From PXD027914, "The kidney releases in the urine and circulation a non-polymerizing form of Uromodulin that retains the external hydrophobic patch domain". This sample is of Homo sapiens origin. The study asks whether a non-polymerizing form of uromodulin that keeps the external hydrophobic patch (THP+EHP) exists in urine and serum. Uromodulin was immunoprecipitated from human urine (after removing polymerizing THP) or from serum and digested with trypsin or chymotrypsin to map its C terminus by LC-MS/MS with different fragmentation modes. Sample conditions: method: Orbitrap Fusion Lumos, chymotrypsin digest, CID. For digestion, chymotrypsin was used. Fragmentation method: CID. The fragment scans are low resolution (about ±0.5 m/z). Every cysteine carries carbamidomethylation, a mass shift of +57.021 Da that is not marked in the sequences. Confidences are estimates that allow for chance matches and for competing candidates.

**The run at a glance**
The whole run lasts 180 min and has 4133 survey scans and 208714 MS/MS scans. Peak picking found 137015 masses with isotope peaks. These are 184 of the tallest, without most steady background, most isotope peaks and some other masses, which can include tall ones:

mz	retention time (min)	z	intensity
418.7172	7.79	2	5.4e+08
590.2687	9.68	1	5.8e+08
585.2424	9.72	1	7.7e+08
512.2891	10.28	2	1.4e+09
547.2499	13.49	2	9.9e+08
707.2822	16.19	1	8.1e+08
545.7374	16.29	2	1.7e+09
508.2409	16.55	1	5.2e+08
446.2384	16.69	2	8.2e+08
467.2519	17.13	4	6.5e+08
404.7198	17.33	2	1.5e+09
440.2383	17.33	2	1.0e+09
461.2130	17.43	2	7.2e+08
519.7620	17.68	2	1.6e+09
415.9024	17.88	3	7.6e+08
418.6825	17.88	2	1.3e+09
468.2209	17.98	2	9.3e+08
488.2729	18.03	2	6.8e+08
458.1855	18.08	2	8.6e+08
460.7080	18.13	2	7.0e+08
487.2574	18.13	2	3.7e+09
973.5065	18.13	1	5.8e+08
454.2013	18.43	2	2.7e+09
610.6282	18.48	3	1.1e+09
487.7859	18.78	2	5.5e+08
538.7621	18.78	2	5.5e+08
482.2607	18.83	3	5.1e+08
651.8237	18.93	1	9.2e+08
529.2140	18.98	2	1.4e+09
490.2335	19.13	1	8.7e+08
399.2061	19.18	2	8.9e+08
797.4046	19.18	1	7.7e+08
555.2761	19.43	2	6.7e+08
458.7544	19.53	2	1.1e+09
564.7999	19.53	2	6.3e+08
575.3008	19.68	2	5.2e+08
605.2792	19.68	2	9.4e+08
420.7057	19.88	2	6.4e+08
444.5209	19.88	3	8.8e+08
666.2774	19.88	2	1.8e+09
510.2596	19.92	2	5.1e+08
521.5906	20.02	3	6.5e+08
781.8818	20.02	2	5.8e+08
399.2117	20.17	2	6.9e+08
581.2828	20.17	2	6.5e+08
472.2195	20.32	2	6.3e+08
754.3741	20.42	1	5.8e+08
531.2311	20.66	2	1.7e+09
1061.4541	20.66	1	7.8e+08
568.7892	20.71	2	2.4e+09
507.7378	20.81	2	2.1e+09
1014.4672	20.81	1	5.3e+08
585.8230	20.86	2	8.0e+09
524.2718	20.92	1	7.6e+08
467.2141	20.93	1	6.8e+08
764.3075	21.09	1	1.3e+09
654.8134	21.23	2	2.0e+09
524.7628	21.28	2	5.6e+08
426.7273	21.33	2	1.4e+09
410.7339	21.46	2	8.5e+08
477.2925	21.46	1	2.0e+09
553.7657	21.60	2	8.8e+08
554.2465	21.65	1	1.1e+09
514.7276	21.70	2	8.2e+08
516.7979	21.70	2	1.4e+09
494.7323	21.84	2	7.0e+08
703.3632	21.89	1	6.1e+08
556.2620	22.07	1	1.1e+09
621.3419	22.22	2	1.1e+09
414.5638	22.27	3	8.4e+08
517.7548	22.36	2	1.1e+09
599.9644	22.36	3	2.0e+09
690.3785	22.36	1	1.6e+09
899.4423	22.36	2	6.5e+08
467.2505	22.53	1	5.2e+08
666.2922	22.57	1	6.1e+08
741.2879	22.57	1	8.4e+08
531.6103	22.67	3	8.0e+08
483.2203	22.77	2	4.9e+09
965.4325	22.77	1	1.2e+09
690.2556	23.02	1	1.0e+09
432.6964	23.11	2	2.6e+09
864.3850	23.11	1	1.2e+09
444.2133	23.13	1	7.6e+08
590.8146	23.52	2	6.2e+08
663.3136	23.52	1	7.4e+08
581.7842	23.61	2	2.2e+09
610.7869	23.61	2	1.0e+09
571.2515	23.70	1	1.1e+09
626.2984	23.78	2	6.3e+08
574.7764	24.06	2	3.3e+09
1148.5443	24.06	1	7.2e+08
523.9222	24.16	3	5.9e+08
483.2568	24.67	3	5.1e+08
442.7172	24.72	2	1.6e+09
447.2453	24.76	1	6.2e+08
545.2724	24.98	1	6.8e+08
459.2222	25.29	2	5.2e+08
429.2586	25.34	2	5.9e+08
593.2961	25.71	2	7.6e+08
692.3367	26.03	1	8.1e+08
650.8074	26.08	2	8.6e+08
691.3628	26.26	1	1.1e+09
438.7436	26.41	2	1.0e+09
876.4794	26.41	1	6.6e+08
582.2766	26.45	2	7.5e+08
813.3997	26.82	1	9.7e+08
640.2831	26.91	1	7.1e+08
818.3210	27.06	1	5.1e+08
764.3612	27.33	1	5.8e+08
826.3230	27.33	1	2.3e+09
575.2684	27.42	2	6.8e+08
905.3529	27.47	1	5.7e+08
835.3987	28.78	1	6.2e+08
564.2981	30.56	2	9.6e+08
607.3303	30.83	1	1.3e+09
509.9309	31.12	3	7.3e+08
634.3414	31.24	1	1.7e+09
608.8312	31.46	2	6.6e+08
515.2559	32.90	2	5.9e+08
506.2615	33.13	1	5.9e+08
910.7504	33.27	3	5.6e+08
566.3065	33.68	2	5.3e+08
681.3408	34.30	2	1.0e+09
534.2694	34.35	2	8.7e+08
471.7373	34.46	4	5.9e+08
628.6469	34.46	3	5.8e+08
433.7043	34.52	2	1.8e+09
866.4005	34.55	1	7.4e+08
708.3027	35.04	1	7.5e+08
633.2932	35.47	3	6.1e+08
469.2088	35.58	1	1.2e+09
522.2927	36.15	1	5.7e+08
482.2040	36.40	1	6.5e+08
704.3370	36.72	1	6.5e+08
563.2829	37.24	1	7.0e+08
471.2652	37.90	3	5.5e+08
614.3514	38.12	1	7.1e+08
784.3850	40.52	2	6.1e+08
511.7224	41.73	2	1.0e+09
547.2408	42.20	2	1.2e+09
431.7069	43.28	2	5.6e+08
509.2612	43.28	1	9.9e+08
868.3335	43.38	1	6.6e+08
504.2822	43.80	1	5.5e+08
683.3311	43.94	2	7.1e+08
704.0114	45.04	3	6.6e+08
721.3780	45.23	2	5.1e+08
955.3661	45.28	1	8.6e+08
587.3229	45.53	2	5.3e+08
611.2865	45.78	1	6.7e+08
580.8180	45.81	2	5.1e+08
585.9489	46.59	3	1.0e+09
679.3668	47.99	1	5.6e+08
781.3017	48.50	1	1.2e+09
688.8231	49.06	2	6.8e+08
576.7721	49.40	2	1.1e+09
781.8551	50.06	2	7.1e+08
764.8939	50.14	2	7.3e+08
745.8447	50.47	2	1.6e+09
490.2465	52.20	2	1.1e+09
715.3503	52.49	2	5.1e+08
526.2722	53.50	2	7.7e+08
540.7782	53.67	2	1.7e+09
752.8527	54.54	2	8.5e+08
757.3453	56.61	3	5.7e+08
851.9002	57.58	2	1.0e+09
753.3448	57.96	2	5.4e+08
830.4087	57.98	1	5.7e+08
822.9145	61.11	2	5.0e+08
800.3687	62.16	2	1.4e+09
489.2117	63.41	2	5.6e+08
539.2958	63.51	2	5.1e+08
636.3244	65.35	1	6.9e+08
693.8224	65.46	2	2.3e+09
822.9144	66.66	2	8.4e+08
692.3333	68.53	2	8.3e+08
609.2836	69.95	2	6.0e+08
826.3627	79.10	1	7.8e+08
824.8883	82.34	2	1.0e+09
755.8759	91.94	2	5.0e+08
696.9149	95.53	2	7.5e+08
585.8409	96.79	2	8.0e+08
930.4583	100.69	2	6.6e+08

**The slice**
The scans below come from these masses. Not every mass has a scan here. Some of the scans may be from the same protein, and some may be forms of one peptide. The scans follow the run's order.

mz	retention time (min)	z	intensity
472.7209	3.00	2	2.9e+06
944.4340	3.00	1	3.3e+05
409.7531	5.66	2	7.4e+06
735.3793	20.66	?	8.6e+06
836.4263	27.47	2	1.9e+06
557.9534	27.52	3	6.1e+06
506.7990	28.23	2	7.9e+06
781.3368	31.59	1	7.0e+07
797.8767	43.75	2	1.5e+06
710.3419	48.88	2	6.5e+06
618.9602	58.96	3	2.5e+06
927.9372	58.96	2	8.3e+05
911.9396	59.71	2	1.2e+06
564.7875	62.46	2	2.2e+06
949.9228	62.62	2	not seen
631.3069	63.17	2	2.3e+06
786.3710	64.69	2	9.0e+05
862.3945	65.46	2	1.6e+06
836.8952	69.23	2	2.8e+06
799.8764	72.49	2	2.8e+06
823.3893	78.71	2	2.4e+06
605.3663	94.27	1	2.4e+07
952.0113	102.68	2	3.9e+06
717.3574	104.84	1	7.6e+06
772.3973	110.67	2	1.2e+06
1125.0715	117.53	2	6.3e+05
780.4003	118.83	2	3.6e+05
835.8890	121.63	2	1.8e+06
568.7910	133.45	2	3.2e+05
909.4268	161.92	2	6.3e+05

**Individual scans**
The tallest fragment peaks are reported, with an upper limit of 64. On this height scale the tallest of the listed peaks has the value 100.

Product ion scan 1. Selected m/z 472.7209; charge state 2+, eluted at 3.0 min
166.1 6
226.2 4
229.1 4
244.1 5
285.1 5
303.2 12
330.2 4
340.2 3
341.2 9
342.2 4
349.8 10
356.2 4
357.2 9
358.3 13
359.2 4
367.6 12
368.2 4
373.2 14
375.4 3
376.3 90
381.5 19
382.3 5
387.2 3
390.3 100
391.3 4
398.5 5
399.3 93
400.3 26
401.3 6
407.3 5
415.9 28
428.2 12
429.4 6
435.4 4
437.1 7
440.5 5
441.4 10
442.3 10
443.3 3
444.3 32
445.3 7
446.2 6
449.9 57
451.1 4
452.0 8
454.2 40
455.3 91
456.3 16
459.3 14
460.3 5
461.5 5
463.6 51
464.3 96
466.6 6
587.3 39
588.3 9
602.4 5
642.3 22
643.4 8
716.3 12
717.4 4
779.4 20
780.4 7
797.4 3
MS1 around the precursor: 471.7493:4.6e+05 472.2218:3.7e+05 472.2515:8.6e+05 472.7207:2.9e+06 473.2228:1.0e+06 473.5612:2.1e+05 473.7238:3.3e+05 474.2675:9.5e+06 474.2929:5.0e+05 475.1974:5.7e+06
Shortlist: {"GGNEQRHF": "99%"}
Fragment ions:
y1	166.1
b3	229.1
y2-H2O	285.1
y2	303.2
a4	330.2
b4-H2O	340.2
b4-NH3	341.2
y5-H2O^2	349.8
b7^2	390.3
y6^2	415.9
y3-NH3	442.3
y3-NH3 isotope	443.3
y7^2	444.3
y3	459.3
y3 isotope	460.3
p-H2O^2	463.6
y4	587.3
y4 isotope	588.3
b6	642.3
b6 isotope	643.4
y5	716.3
y5 isotope	717.4
b7	779.4
b7 isotope	780.4

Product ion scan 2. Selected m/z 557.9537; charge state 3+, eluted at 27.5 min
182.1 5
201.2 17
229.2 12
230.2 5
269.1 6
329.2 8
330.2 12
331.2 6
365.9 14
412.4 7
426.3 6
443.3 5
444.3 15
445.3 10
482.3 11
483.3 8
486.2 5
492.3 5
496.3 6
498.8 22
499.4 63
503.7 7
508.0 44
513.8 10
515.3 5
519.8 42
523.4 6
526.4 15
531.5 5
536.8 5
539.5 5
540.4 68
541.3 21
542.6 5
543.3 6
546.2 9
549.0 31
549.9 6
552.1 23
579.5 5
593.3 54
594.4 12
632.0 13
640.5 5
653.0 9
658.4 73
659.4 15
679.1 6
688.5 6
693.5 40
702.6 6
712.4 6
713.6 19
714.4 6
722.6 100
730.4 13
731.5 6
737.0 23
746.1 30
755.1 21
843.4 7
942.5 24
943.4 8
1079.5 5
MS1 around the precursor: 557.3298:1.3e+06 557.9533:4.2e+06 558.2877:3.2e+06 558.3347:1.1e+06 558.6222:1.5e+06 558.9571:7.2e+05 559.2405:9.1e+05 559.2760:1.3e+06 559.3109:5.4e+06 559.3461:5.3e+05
Shortlist: {"N[Deamidated]ISARDQGVHPKVSY": "98%"}
Fragment ions:
y1	182.1
a2	201.2
b2	229.2
y2	269.1
y6^2	365.9
y13^3	482.3
y4	496.3
y9-H2O^2	498.8
y9^2	508.0
a5	515.3
y14^3	519.8
b10^2	540.4
b5	543.3
p-H2O^3	552.1
y5	593.3
y5 isotope	594.4
b12^2	653.0
b6	658.4
b6 isotope	659.4
y12^2	679.1
b13-H2O^2	693.5
b13^2	702.6
y6-H2O	712.4
y13-H2O^2	713.6
y13^2	722.6
y6	730.4
y6 isotope	731.5
b14-H2O^2	737.0
b14^2	746.1
b8	843.4
b9	942.5
b9 isotope	943.4
b10	1079.5

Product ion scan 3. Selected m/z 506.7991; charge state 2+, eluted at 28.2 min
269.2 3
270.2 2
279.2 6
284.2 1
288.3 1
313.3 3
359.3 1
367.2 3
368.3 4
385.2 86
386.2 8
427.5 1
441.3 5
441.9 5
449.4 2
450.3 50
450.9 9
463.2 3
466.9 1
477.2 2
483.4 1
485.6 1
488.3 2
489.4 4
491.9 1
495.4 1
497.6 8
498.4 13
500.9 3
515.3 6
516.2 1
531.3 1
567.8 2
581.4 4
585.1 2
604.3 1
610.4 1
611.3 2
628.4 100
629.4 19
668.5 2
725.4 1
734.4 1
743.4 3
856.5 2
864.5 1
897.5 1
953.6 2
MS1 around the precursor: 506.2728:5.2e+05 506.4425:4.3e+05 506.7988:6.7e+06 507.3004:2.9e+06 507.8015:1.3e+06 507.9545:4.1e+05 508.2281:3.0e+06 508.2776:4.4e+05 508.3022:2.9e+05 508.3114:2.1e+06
Shortlist: {"RLDPVSGRL": "99%"}
Fragment ions:
b3-H2O	367.2
b3-NH3	368.3
b3	385.2
b3 isotope	386.2
b8^2	441.3
b5	581.4
y6	628.4
y6 isotope	629.4
y7	743.4

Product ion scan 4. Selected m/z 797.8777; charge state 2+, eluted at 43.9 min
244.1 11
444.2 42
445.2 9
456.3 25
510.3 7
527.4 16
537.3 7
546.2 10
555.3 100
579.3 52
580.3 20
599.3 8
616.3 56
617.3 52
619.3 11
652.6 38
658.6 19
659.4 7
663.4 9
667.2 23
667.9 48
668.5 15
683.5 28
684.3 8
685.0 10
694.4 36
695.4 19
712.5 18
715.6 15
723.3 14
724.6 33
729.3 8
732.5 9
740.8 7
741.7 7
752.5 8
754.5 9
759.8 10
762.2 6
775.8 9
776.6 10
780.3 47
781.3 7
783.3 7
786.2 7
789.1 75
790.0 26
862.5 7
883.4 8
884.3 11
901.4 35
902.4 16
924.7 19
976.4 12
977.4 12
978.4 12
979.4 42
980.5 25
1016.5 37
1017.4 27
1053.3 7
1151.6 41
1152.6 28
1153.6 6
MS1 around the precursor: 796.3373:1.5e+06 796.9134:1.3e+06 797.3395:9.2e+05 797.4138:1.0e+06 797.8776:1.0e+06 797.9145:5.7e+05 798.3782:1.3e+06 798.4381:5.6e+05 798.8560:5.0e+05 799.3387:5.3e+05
Shortlist: {"RATDGDLGDN[Deamidated]GTVRF": "99%"}
Fragment ions:
b4	444.2
b4 isotope	445.2
b11^2	537.3
y5	579.3
y5 isotope	580.3
b6-NH3	599.3
b6	616.3
y6	694.4
y6 isotope	695.4
b14^2	715.6
b7	729.3
b8	786.2
p-H2O^2	789.1
b9-H2O	883.4
b9-NH3	884.3
b9	901.4
b9 isotope	902.4
y9	979.4
y9 isotope	980.5
b10	1016.5
b10 isotope	1017.4
y11	1151.6
y11 isotope	1152.6

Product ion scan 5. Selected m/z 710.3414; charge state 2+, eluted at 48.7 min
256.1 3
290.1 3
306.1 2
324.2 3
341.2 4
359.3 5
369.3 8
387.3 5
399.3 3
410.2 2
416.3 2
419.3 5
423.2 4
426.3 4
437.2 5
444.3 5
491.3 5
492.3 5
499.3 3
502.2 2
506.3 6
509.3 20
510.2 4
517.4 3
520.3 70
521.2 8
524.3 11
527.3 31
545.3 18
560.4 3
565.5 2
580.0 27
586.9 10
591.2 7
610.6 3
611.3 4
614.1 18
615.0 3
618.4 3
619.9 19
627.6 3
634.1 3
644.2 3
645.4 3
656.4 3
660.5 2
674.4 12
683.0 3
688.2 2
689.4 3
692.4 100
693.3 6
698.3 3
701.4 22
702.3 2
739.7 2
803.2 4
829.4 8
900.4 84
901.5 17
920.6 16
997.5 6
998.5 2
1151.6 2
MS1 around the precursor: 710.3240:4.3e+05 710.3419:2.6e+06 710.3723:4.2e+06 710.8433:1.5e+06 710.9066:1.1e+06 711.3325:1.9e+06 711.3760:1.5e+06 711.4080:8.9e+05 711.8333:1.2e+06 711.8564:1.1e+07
Shortlist: {"RVN[Deamidated]LSEEAPPGSY": "95%"}
Fragment ions:
b2	256.1
y4	423.2
y5-H2O	502.2
y5	520.3
y5 isotope	521.2
y6	591.2
b12^2	619.9
p-H2O^2	701.4
b7	829.4
b8	900.4
b8 isotope	901.5
b9	997.5
b9 isotope	998.5
b11	1151.6

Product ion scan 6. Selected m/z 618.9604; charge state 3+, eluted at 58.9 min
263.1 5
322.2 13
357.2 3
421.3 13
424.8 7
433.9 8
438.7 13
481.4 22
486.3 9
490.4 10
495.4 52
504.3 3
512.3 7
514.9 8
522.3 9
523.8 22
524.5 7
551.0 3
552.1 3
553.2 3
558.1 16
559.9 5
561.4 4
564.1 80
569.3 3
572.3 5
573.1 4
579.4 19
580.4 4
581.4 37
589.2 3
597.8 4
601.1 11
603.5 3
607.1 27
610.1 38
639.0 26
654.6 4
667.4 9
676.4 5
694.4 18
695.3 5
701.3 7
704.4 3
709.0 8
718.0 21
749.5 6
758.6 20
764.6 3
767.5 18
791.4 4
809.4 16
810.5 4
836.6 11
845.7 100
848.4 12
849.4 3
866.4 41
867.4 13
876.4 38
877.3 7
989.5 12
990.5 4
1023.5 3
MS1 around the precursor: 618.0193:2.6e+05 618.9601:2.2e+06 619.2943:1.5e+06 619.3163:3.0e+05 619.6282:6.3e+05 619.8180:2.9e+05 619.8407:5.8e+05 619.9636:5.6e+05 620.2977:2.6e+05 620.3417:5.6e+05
Compared with scan 4, the neutral mass is about 260.12 Da heavier. The peaks in common include scan 4's y5 and y6. Shifted by that mass, divided by the ion's charge: that scan's b4 to 704.4 (b6 here), b6 to 876.4 (b8 here), b7 to 989.5 (b9 here), b11^2 to 667.4 (b13^2 here), b14^2 to 845.7 (b16^2 here).
Shortlist: {"M[Oxidation]LRATDGDLGDN[Deamidated]GTVRF": "99%"}
Fragment ions:
y2	322.2
y3	421.3
y8^2	433.9
b8^2	438.7
y9-H2O^2	481.4
b9-H2O^2	486.3
y9^2	490.4
b9^2	495.4
y4	522.3
b10^2	523.8
b16^3	564.1
y5	579.4
y5 isotope	580.4
b11^2	581.4
b12^2	639.0
b13^2	667.4
y6	694.4
y6 isotope	695.3
b6	704.4
b14^2	718.0
b15-H2O^2	758.6
b15^2	767.5
y7-H2O	791.4
y7	809.4
y7 isotope	810.5
b16-H2O^2	836.6
b16^2	845.7
y8-H2O or a8	848.4
y8	866.4
y8 isotope	867.4
b8	876.4
b8 isotope	877.3
b9	989.5
b9 isotope	990.5

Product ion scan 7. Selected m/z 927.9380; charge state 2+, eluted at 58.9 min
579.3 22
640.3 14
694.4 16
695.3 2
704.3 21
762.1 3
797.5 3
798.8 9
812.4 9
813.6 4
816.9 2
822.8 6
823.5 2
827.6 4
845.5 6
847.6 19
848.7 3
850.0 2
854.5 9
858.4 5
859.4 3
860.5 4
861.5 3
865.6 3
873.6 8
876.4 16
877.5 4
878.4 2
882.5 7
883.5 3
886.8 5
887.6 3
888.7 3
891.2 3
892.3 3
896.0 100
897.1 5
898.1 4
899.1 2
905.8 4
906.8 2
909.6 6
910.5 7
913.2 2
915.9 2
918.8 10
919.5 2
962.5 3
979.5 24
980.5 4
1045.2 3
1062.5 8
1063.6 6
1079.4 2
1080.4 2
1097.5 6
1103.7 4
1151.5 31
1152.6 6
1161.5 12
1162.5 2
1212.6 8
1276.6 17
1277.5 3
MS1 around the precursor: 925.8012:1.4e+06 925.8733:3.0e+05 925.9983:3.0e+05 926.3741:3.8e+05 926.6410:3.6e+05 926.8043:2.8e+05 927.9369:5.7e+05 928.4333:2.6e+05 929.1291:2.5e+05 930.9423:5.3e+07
Same neutral mass as scan 6, at another charge and at about the same time. Recurring here: that scan's b6, b8, y5 and y6.
Shortlist: {"M[Oxidation]LRATDGDLGDN[Deamidated]GTVRF": "90%"}
Fragment ions:
y5	579.3
y6	694.4
y6 isotope	695.3
b6	704.3
y16^2	854.5
b8-H2O	858.4
b8	876.4
b8 isotope	877.5
p-H2O^2	918.8
y9-NH3	962.5
y9	979.5
y9 isotope	980.5
y11	1151.5
y11 isotope	1152.6
b11	1161.5
b11 isotope	1162.5
b12	1276.6
b12 isotope	1277.5

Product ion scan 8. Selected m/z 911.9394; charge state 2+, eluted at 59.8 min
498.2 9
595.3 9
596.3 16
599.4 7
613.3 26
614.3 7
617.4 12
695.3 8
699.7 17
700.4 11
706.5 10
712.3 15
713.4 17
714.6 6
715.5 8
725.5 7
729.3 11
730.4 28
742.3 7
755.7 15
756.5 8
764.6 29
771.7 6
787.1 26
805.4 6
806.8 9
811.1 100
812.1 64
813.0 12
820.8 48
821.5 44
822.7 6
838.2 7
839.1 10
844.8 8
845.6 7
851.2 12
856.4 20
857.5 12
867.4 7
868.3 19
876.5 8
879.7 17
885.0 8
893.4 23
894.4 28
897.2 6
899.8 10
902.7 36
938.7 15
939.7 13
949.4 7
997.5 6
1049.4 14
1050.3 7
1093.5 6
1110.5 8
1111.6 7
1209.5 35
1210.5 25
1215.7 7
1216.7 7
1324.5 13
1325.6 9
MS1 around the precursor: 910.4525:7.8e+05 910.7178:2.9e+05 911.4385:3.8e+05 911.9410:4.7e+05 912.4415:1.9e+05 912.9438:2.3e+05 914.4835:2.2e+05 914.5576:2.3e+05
Shortlist: {"QAKAVDPDEGVNGM[Oxidation]VLY as its M+1 isotope": "99%"}
Fragment ions:
b5	498.2
b6-H2O	595.3
b6-NH3	596.3
b6	613.3
b6 isotope	614.3
y6-NH3	695.3
y6	712.3
b16^2	820.8
y8	868.3
p-H2O^2	902.7
y9	997.5
b11-NH3	1093.5
b11	1110.5
y11	1209.5
y11 isotope	1210.5
y12	1324.5
y12 isotope	1325.6

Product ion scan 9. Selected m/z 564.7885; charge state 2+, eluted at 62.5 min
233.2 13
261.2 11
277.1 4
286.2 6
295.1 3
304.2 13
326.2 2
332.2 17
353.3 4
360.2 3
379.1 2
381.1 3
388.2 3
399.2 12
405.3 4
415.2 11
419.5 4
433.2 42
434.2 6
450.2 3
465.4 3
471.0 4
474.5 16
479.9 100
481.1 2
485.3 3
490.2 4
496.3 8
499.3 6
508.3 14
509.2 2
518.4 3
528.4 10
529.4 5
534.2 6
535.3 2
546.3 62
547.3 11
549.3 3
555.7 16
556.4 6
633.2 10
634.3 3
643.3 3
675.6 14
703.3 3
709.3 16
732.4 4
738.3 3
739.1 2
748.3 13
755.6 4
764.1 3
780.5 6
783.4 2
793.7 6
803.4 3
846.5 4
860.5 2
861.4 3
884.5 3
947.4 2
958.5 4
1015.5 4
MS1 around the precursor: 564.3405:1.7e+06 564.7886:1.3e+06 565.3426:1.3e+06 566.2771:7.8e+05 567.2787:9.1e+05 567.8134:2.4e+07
Shortlist: {"LGPLDVHAGSY": "99%"}
Fragment ions:
y3	326.2
a4	353.3
y4-H2O	379.1
b4	381.1
b10^2	474.5
y9^2	479.9
b5	496.3
y10^2	508.3
y5	534.2
y5 isotope	535.3
p-H2O^2	555.7
y6	633.2
y6 isotope	634.3
b7	732.4
y7	748.3
b8	803.4
b9	860.5
y8	861.4
b10	947.4
y9	958.5
y10	1015.5

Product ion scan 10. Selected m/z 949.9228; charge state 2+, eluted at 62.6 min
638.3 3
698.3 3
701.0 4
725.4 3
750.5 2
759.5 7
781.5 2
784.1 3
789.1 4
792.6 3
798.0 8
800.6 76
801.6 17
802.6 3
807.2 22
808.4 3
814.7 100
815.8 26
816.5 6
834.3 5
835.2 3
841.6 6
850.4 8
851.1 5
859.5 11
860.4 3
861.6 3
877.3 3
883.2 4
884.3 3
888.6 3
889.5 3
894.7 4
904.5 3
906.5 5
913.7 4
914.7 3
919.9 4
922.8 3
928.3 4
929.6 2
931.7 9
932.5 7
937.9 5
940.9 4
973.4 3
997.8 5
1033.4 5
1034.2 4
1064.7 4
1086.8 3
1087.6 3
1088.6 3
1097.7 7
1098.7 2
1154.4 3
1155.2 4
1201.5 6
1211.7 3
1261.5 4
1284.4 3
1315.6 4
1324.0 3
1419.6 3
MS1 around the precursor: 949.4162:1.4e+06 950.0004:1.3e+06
Shortlist: {"HVGSVSASTM[Oxidation]DLNSN[Deamidated]ISY": "80%", "HVGSVSASTM[Oxidation]DLN[Deamidated]SNISY": "15%"}
Fragment ions, assuming the first:
b7	638.3
y6	698.3
b8	725.4
b17^2	859.5
b10	973.4
b11	1088.6
b12	1201.5
y11	1261.5
y13	1419.6

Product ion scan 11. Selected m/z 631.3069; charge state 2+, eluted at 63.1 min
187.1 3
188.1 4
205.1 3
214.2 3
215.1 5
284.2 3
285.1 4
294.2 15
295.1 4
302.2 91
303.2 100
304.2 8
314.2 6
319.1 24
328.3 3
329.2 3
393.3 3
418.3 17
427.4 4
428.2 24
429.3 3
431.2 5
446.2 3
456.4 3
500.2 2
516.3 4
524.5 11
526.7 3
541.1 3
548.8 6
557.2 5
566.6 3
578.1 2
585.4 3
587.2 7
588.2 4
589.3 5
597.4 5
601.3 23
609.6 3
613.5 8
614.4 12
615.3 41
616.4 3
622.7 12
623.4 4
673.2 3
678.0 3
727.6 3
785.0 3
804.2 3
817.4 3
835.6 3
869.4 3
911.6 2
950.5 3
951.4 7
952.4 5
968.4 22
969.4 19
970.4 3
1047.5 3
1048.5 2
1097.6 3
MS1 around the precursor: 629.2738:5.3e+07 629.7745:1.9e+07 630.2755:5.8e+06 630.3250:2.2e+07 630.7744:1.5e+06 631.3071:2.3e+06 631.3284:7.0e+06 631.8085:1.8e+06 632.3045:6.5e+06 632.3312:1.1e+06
Shortlist: {"DVNDNDPVVKF": "90%"}
Fragment ions:
a2	187.1
b2	215.1
y2	294.2
y3	393.3
y9^2	524.5
y5	589.3
b6	673.2
b8	869.4
b9-H2O	950.5
b9-NH3	951.4
b9-NH3 isotope	952.4
b9	968.4
y9	1047.5
y9 isotope	1048.5

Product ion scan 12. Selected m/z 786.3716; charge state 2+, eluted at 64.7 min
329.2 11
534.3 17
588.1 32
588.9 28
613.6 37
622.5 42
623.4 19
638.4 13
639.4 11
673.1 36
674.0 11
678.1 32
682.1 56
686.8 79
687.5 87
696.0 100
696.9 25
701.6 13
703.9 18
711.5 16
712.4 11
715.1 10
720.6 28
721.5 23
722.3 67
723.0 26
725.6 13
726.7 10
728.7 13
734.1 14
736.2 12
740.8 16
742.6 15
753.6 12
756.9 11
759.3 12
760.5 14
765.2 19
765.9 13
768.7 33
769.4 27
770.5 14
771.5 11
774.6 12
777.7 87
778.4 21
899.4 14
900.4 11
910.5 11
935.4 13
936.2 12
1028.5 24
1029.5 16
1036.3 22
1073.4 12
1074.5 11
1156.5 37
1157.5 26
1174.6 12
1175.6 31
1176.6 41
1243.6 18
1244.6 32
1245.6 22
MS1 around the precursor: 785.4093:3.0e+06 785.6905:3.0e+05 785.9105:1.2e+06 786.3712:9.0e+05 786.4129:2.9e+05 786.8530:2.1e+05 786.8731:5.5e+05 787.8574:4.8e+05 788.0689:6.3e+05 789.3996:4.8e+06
Shortlist: {"TANVIDREEQSFY": "95%"}
Fragment ions:
y2	329.2
b11^2	622.5
y5	673.1
y5 isotope	674.0
b12^2	696.0
p-H2O^2	777.7
b8	899.4
b9	1028.5
b9 isotope	1029.5
y8	1073.4
b10	1156.5
b10 isotope	1157.5
b11	1243.6

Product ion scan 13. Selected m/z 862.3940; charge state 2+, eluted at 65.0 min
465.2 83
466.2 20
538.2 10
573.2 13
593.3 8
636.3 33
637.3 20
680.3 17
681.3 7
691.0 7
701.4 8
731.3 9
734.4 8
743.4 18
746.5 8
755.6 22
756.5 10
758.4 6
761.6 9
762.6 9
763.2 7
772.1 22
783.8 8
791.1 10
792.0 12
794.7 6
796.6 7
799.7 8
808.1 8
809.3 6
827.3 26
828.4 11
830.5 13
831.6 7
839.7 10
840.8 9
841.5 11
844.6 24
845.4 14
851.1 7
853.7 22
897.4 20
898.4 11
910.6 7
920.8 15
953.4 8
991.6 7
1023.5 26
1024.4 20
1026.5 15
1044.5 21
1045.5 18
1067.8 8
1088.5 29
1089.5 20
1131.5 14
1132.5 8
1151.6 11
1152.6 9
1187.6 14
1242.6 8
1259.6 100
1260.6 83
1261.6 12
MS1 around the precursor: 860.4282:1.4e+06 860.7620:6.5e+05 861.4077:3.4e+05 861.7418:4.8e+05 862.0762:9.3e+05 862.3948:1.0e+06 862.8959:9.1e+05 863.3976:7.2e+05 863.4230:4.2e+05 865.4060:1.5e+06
Shortlist: {"DVNDEKPVFSQPEGY": "99%"}
Fragment ions:
y4	465.2
y4 isotope	466.2
b5	573.2
y5	593.3
y6	680.3
y6 isotope	681.3
b6	701.4
y7	827.3
y7 isotope	828.4
b8	897.4
b8 isotope	898.4
y9	1023.5
y9 isotope	1024.4
b9-H2O	1026.5
b9	1044.5
b10	1131.5
b10 isotope	1132.5
y10	1151.6
y10 isotope	1152.6
b11-NH3	1242.6
b11	1259.6
b11 isotope	1260.6

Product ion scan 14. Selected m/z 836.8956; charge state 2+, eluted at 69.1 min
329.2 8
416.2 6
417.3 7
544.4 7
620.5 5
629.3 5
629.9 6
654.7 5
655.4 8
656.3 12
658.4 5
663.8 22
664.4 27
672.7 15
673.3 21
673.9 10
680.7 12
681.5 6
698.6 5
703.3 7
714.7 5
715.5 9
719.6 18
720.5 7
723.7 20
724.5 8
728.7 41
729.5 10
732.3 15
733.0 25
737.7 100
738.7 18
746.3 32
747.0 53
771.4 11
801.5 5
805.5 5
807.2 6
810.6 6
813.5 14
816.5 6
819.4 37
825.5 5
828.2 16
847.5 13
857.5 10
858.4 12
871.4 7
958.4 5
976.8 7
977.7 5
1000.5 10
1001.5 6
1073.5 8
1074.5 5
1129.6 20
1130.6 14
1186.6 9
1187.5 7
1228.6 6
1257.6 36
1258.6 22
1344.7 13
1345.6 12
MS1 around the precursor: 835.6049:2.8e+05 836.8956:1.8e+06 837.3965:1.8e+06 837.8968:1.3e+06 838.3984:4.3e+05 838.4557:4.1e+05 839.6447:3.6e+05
Relative to scan 12, the neutral mass is about 101.05 Da heavier. The peaks in common include scan 12's y2, y5 and y8. Moved by the same mass, divided by the ion's charge: that scan's b8 to 1000.5 (b9 here), b9 to 1129.6 (b10 here), b10 to 1257.6 (b11 here), b11 to 1344.7 (b12 here), b12^2 to 746.3 (b13^2 here).
Shortlist: {"TTANVIDREEQSFY": "99%"}
Fragment ions:
y2	329.2
y3	416.2
y4	544.4
y5-H2O	655.4
y5-NH3	656.3
y5	673.3
b7-NH3	698.6
b7	715.5
b13^2	746.3
p-H2O^2	828.2
b8	871.4
y7	958.4
b9	1000.5
b9 isotope	1001.5
y8	1073.5
y8 isotope	1074.5
b10	1129.6
b10 isotope	1130.6
y9	1186.6
y9 isotope	1187.5
b11	1257.6
b11 isotope	1258.6
b12	1344.7
b12 isotope	1345.6

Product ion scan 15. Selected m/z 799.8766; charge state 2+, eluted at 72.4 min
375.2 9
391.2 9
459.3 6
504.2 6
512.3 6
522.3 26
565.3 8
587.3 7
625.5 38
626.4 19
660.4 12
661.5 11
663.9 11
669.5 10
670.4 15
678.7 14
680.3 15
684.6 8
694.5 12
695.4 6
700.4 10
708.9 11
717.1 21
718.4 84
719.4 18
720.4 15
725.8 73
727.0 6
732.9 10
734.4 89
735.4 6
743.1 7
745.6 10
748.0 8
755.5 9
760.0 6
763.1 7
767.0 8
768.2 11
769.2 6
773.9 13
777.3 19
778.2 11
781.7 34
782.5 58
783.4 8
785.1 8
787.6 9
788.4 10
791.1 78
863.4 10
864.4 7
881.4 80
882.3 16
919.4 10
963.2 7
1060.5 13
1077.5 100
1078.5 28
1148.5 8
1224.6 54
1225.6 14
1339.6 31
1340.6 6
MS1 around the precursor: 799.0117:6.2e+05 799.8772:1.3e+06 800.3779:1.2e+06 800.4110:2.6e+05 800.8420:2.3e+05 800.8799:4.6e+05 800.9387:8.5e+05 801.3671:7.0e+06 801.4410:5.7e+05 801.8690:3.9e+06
Shortlist: {"VHDVNDNSPVFDQL": "99%"}
Fragment ions:
y3	375.2
y4-H2O	504.2
y4	522.3
b5	565.3
b12^2	670.4
b6	680.3
y6-H2O	700.4
y6	718.4
y6 isotope	719.4
b13^2	734.4
b7-NH3	777.3
b7-NH3 isotope	778.2
y7-NH3	788.4
p-H2O^2	791.1
b8-H2O	863.4
b8	881.4
b8 isotope	882.3
y8	919.4
b10-NH3	1060.5
b10	1077.5
b10 isotope	1078.5
y10	1148.5
b11	1224.6
b11 isotope	1225.6
b12	1339.6
b12 isotope	1340.6

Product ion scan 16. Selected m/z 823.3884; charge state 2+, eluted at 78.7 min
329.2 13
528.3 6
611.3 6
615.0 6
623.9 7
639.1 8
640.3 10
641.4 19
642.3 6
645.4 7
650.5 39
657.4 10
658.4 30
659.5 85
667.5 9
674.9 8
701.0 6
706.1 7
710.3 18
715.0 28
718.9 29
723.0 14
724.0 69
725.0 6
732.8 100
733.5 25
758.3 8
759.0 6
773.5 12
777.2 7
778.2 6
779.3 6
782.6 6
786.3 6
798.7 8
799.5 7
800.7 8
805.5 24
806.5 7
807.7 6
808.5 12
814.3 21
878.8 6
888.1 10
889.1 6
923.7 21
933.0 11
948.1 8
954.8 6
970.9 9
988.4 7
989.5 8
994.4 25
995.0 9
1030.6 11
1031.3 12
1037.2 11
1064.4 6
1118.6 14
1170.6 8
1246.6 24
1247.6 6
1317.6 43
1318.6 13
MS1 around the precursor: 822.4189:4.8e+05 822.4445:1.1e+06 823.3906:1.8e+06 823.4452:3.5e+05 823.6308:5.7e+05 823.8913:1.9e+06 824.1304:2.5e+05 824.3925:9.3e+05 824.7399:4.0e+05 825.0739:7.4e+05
Shortlist: {"STISSLDREEQAFY": "98%"}
Fragment ions:
y2	329.2
y4	528.3
y5-NH3	640.3
b12-H2O^2	650.5
y5	657.4
b12^2	659.5
b13-H2O^2	724.0
b13^2	732.8
y6	786.3
p-H2O^2	814.3
b9	989.5
b10	1118.6
y9	1170.6
b11	1246.6
b11 isotope	1247.6
b12	1317.6
b12 isotope	1318.6

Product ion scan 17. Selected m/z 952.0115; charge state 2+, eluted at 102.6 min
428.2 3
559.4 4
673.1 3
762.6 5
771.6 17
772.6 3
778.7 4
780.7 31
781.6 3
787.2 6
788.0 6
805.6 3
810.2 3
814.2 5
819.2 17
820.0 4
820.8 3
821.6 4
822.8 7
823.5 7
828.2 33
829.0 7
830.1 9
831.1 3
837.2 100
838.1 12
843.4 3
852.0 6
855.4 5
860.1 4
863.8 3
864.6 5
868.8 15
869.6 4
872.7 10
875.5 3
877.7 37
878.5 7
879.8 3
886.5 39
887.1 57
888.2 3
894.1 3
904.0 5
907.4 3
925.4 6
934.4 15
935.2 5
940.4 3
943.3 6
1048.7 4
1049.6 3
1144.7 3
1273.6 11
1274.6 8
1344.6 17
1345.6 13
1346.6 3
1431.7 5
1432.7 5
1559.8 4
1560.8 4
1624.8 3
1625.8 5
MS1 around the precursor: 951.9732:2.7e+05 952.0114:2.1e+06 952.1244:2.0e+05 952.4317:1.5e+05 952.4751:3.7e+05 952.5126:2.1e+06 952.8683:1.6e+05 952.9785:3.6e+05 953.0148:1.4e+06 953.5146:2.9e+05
Shortlist: {"VTTGSSGGLDRELASQIVL": "99%"}
Fragment ions:
b5-H2O	428.2
y5	559.4
b16-H2O^2	771.6
b16^2	780.7
b17^2	837.2
y17^2	852.0
y8-NH3	855.4
y8	872.7
b10	875.5
b18^2	886.5
b13	1273.6
b13 isotope	1274.6
b14	1344.6
b14 isotope	1345.6
b15	1431.7
b15 isotope	1432.7
b16	1559.8
b16 isotope	1560.8

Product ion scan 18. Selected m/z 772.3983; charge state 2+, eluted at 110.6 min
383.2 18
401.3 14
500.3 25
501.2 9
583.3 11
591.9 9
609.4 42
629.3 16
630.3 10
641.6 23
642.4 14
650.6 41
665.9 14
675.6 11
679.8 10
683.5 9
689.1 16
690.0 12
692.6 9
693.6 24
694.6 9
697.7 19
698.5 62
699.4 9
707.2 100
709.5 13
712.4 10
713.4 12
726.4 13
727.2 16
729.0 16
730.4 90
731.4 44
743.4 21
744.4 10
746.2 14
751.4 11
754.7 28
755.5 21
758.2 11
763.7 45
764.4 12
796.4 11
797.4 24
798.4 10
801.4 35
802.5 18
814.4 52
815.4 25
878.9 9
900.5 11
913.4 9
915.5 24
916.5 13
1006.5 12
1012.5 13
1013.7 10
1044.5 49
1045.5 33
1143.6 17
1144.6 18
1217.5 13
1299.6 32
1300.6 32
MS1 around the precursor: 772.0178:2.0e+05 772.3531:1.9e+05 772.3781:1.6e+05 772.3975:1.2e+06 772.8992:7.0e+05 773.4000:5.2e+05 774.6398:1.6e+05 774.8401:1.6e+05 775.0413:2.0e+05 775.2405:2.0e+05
Shortlist: {"DVSVVENAPTGTELL": "99%"}
Fragment ions:
b4-H2O	383.2
b4	401.3
b5	500.3
b5 isotope	501.2
b6	629.3
y7-H2O	712.4
b7-NH3	726.4
y7	730.4
y7 isotope	731.4
b7	743.4
b7 isotope	744.4
p-H2O^2	763.7
b8-H2O	796.4
b8-NH3	797.4
b8-NH3 isotope	798.4
y8	801.4
y8 isotope	802.5
b8	814.4
b8 isotope	815.4
y9	915.5
y9 isotope	916.5
b10	1012.5
y10	1044.5
y10 isotope	1045.5
y11	1143.6
b13	1299.6
b13 isotope	1300.6

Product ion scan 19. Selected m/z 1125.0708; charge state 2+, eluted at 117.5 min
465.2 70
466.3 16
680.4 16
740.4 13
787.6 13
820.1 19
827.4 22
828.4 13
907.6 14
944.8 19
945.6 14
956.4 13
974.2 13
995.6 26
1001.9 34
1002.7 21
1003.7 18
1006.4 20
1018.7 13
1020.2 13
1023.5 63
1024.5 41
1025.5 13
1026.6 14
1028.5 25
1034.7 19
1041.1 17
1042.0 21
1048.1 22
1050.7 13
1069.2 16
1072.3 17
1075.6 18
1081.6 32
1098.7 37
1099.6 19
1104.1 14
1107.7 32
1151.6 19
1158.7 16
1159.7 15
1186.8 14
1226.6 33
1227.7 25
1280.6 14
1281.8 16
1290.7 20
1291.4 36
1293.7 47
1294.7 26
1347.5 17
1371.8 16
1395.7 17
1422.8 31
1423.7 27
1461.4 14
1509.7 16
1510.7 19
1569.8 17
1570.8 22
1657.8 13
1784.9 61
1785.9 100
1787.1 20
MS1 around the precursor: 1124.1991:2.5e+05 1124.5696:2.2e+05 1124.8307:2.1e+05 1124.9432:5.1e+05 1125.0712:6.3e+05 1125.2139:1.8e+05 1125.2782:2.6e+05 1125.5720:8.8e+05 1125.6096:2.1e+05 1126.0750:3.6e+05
Relative to scan 13, the neutral mass is about 525.35 Da heavier. The peaks in common include scan 13's y4, y6, y7, y9 and y10. Moved by the same mass: that scan's b5 to 1098.7 (b10 here), b6 to 1226.6 (b11 here), b8 to 1422.8 (b13 here), b9 to 1569.8 (b14 here), b11 to 1784.9 (b16 here).
Shortlist: {"VVTLLDVNDEKPVFSQPEGY": "99%"}
Fragment ions:
y4	465.2
y4 isotope	466.3
y6	680.4
b7	740.4
y7	827.4
y7 isotope	828.4
y9	1023.5
y9 isotope	1024.5
b19^2	1034.7
y19^2	1075.6
b10	1098.7
b10 isotope	1099.6
y10	1151.6
b11	1226.6
b11 isotope	1227.7
y11	1280.6
y12	1395.7
b13	1422.8
b13 isotope	1423.7
y13	1509.7
y13 isotope	1510.7
b14	1569.8
b16	1784.9

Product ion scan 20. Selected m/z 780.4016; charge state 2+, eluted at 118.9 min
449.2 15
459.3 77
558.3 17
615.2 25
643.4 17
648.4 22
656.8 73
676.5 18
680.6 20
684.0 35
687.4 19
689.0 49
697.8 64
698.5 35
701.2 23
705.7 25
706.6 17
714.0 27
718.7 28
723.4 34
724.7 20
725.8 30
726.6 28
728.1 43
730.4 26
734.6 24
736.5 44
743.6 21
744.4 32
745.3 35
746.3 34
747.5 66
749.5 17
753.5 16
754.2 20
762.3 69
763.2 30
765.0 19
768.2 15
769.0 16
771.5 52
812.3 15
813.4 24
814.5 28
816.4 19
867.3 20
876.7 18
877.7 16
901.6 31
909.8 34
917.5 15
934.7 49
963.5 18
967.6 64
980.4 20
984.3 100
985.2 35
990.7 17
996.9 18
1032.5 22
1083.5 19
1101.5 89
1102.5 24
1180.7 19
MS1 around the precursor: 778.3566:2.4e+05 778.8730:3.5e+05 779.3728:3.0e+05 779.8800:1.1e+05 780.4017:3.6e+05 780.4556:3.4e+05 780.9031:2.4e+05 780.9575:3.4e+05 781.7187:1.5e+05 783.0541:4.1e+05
Shortlist: {"TITVLDTQDNPPVF": "90%"}
Fragment ions:
y4	459.3
b6	643.4
b7	744.4
p-H2O^2	771.5
y7	816.4
y8	917.5
y9	1032.5
b10-H2O	1083.5
b10	1101.5
b10 isotope	1102.5
b11-H2O	1180.7

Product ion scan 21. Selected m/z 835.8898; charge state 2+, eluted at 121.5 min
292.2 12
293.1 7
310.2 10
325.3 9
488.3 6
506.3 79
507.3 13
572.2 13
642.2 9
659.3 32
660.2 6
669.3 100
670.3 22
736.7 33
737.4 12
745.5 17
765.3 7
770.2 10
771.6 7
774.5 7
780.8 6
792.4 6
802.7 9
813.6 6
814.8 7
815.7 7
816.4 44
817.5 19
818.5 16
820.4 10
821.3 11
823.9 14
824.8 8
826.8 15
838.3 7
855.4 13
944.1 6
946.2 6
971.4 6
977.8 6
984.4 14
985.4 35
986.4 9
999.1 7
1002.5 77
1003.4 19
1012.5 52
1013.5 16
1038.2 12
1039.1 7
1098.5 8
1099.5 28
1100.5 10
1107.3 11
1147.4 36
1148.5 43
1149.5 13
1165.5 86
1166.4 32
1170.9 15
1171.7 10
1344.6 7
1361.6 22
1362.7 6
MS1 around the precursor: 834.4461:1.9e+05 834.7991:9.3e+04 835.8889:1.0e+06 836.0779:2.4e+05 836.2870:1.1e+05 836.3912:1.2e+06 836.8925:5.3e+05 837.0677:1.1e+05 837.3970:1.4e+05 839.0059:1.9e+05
Shortlist: {"DINDNSPVFYPVQY": "90%"}
Fragment ions:
y2-H2O	292.2
y2	310.2
b3-H2O	325.3
y4-H2O	488.3
y4	506.3
y4 isotope	507.3
b5	572.2
b6-NH3	642.2
b6	659.3
b6 isotope	660.2
y5	669.3
y5 isotope	670.3
y6	816.4
y6 isotope	817.5
p-H2O^2	826.8
b8-NH3	838.3
b8	855.4
b9-H2O	984.4
b9-NH3	985.4
b9-NH3 isotope	986.4
b9	1002.5
b9 isotope	1003.4
y8	1012.5
y8 isotope	1013.5
y9	1099.5
y9 isotope	1100.5
b10-NH3	1148.5
b10-NH3 isotope	1149.5
b10	1165.5
b10 isotope	1166.4
b12-NH3	1344.6
b12	1361.6
b12 isotope	1362.7

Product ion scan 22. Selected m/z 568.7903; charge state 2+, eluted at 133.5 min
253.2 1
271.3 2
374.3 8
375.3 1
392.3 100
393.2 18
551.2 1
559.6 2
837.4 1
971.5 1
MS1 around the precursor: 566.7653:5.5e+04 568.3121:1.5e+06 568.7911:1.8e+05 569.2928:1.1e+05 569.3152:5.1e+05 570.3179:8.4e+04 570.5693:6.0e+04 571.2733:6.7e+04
Shortlist: {"SIVSGNGLGWF": "60%"}
Fragment ions:
y3-NH3	392.3
y3-NH3 isotope	393.2
p-H2O^2	559.6
b10	971.5

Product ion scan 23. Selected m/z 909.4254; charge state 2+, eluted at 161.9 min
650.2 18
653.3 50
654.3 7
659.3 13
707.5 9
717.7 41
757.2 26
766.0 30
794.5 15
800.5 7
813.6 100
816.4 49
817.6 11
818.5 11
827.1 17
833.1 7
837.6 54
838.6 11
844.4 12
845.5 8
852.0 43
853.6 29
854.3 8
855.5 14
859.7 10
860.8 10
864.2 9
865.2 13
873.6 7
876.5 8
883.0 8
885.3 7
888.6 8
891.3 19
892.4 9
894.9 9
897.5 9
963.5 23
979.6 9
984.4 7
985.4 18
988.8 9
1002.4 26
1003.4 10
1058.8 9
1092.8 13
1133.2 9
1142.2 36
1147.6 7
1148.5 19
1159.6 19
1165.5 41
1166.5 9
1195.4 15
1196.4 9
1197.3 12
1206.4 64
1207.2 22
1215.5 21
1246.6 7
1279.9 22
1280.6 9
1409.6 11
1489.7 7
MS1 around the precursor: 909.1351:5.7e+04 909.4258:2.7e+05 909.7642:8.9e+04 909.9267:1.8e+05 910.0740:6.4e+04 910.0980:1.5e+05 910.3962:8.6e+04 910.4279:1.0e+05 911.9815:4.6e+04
Against scan 21, the neutral mass is about 147.07 Da heavier. The peaks in common include scan 21's b6, b8, b9 and b10. Shifted by that mass: that scan's y4 to 653.3 (y5 here), y5 to 816.4 (y6 here), y6 to 963.5 (y7 here), y8 to 1159.6 (y9 here), y9 to 1246.6 (y10 here).
Shortlist: {"DINDNSPVFYPVQYF": "90%"}
Fragment ions:
y5	653.3
y5 isotope	654.3
b6	659.3
y6	816.4
y6 isotope	817.6
b8	855.5
y7	963.5
b9-H2O	984.4
b9-NH3	985.4
b9	1002.4
b9 isotope	1003.4
b10-H2O	1147.6
b10-NH3	1148.5
y9	1159.6
b10	1165.5
b10 isotope	1166.5
y10	1246.6
b13	1489.7

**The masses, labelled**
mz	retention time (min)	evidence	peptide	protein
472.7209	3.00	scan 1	GGNEQRHF	FAT4
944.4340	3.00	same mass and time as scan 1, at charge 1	GGNEQRHF	FAT4
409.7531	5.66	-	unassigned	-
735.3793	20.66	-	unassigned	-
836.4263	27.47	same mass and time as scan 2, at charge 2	N[Deamidated]ISARDQGVHPKVSY	FAT4
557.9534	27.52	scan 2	N[Deamidated]ISARDQGVHPKVSY	FAT4
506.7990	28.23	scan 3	RLDPVSGRL	FAT4
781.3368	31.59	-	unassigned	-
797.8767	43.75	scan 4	RATDGDLGDN[Deamidated]GTVRF	FAT4
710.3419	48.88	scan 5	RVN[Deamidated]LSEEAPPGSY	FAT4
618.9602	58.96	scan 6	M[Oxidation]LRATDGDLGDN[Deamidated]GTVRF	FAT4
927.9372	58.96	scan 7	M[Oxidation]LRATDGDLGDN[Deamidated]GTVRF	FAT4
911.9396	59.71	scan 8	QAKAVDPDEGVNGM[Oxidation]VLY as its M+1 isotope	FAT4
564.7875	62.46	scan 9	LGPLDVHAGSY	FAT4
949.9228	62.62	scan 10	HVGSVSASTM[Oxidation]DLNSN[Deamidated]ISY (site uncertain)	FAT4
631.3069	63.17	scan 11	DVNDNDPVVKF	FAT4
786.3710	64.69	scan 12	TANVIDREEQSFY	FAT4
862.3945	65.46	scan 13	DVNDEKPVFSQPEGY	FAT4
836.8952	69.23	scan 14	TTANVIDREEQSFY	FAT4
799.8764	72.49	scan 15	VHDVNDNSPVFDQL	FAT4
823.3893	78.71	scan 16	STISSLDREEQAFY	FAT4
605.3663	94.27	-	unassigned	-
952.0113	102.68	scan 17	VTTGSSGGLDRELASQIVL	FAT4
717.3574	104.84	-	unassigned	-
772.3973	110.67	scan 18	DVSVVENAPTGTELL	FAT4
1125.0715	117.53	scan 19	VVTLLDVNDEKPVFSQPEGY	FAT4
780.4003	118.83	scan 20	TITVLDTQDNPPVF	FAT4
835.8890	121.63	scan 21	DINDNSPVFYPVQY	FAT4
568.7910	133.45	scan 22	SIVSGNGLGWF (uncertain)	FAT4, if the peptide is right
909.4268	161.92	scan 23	DINDNSPVFYPVQYF	FAT4

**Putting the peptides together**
- Scans 1, 2, 3, 4, 5, 6, 7, 8, 9, 10, 11, 12, 13, 14, 15, 16, 17, 18, 19, 20, 21 and 23: 21 peptides of Protocadherin Fat 4 (FAT4, Q6V0I7). These scans cover residues 345-355, 400-407, 481-493, 532-565, 569-620, 633-655, 681-695, 780-793, 811-828, 849-862, 914-930, 952-962 and 986-999 of its 4981 residues. Scan 22 may belong here too.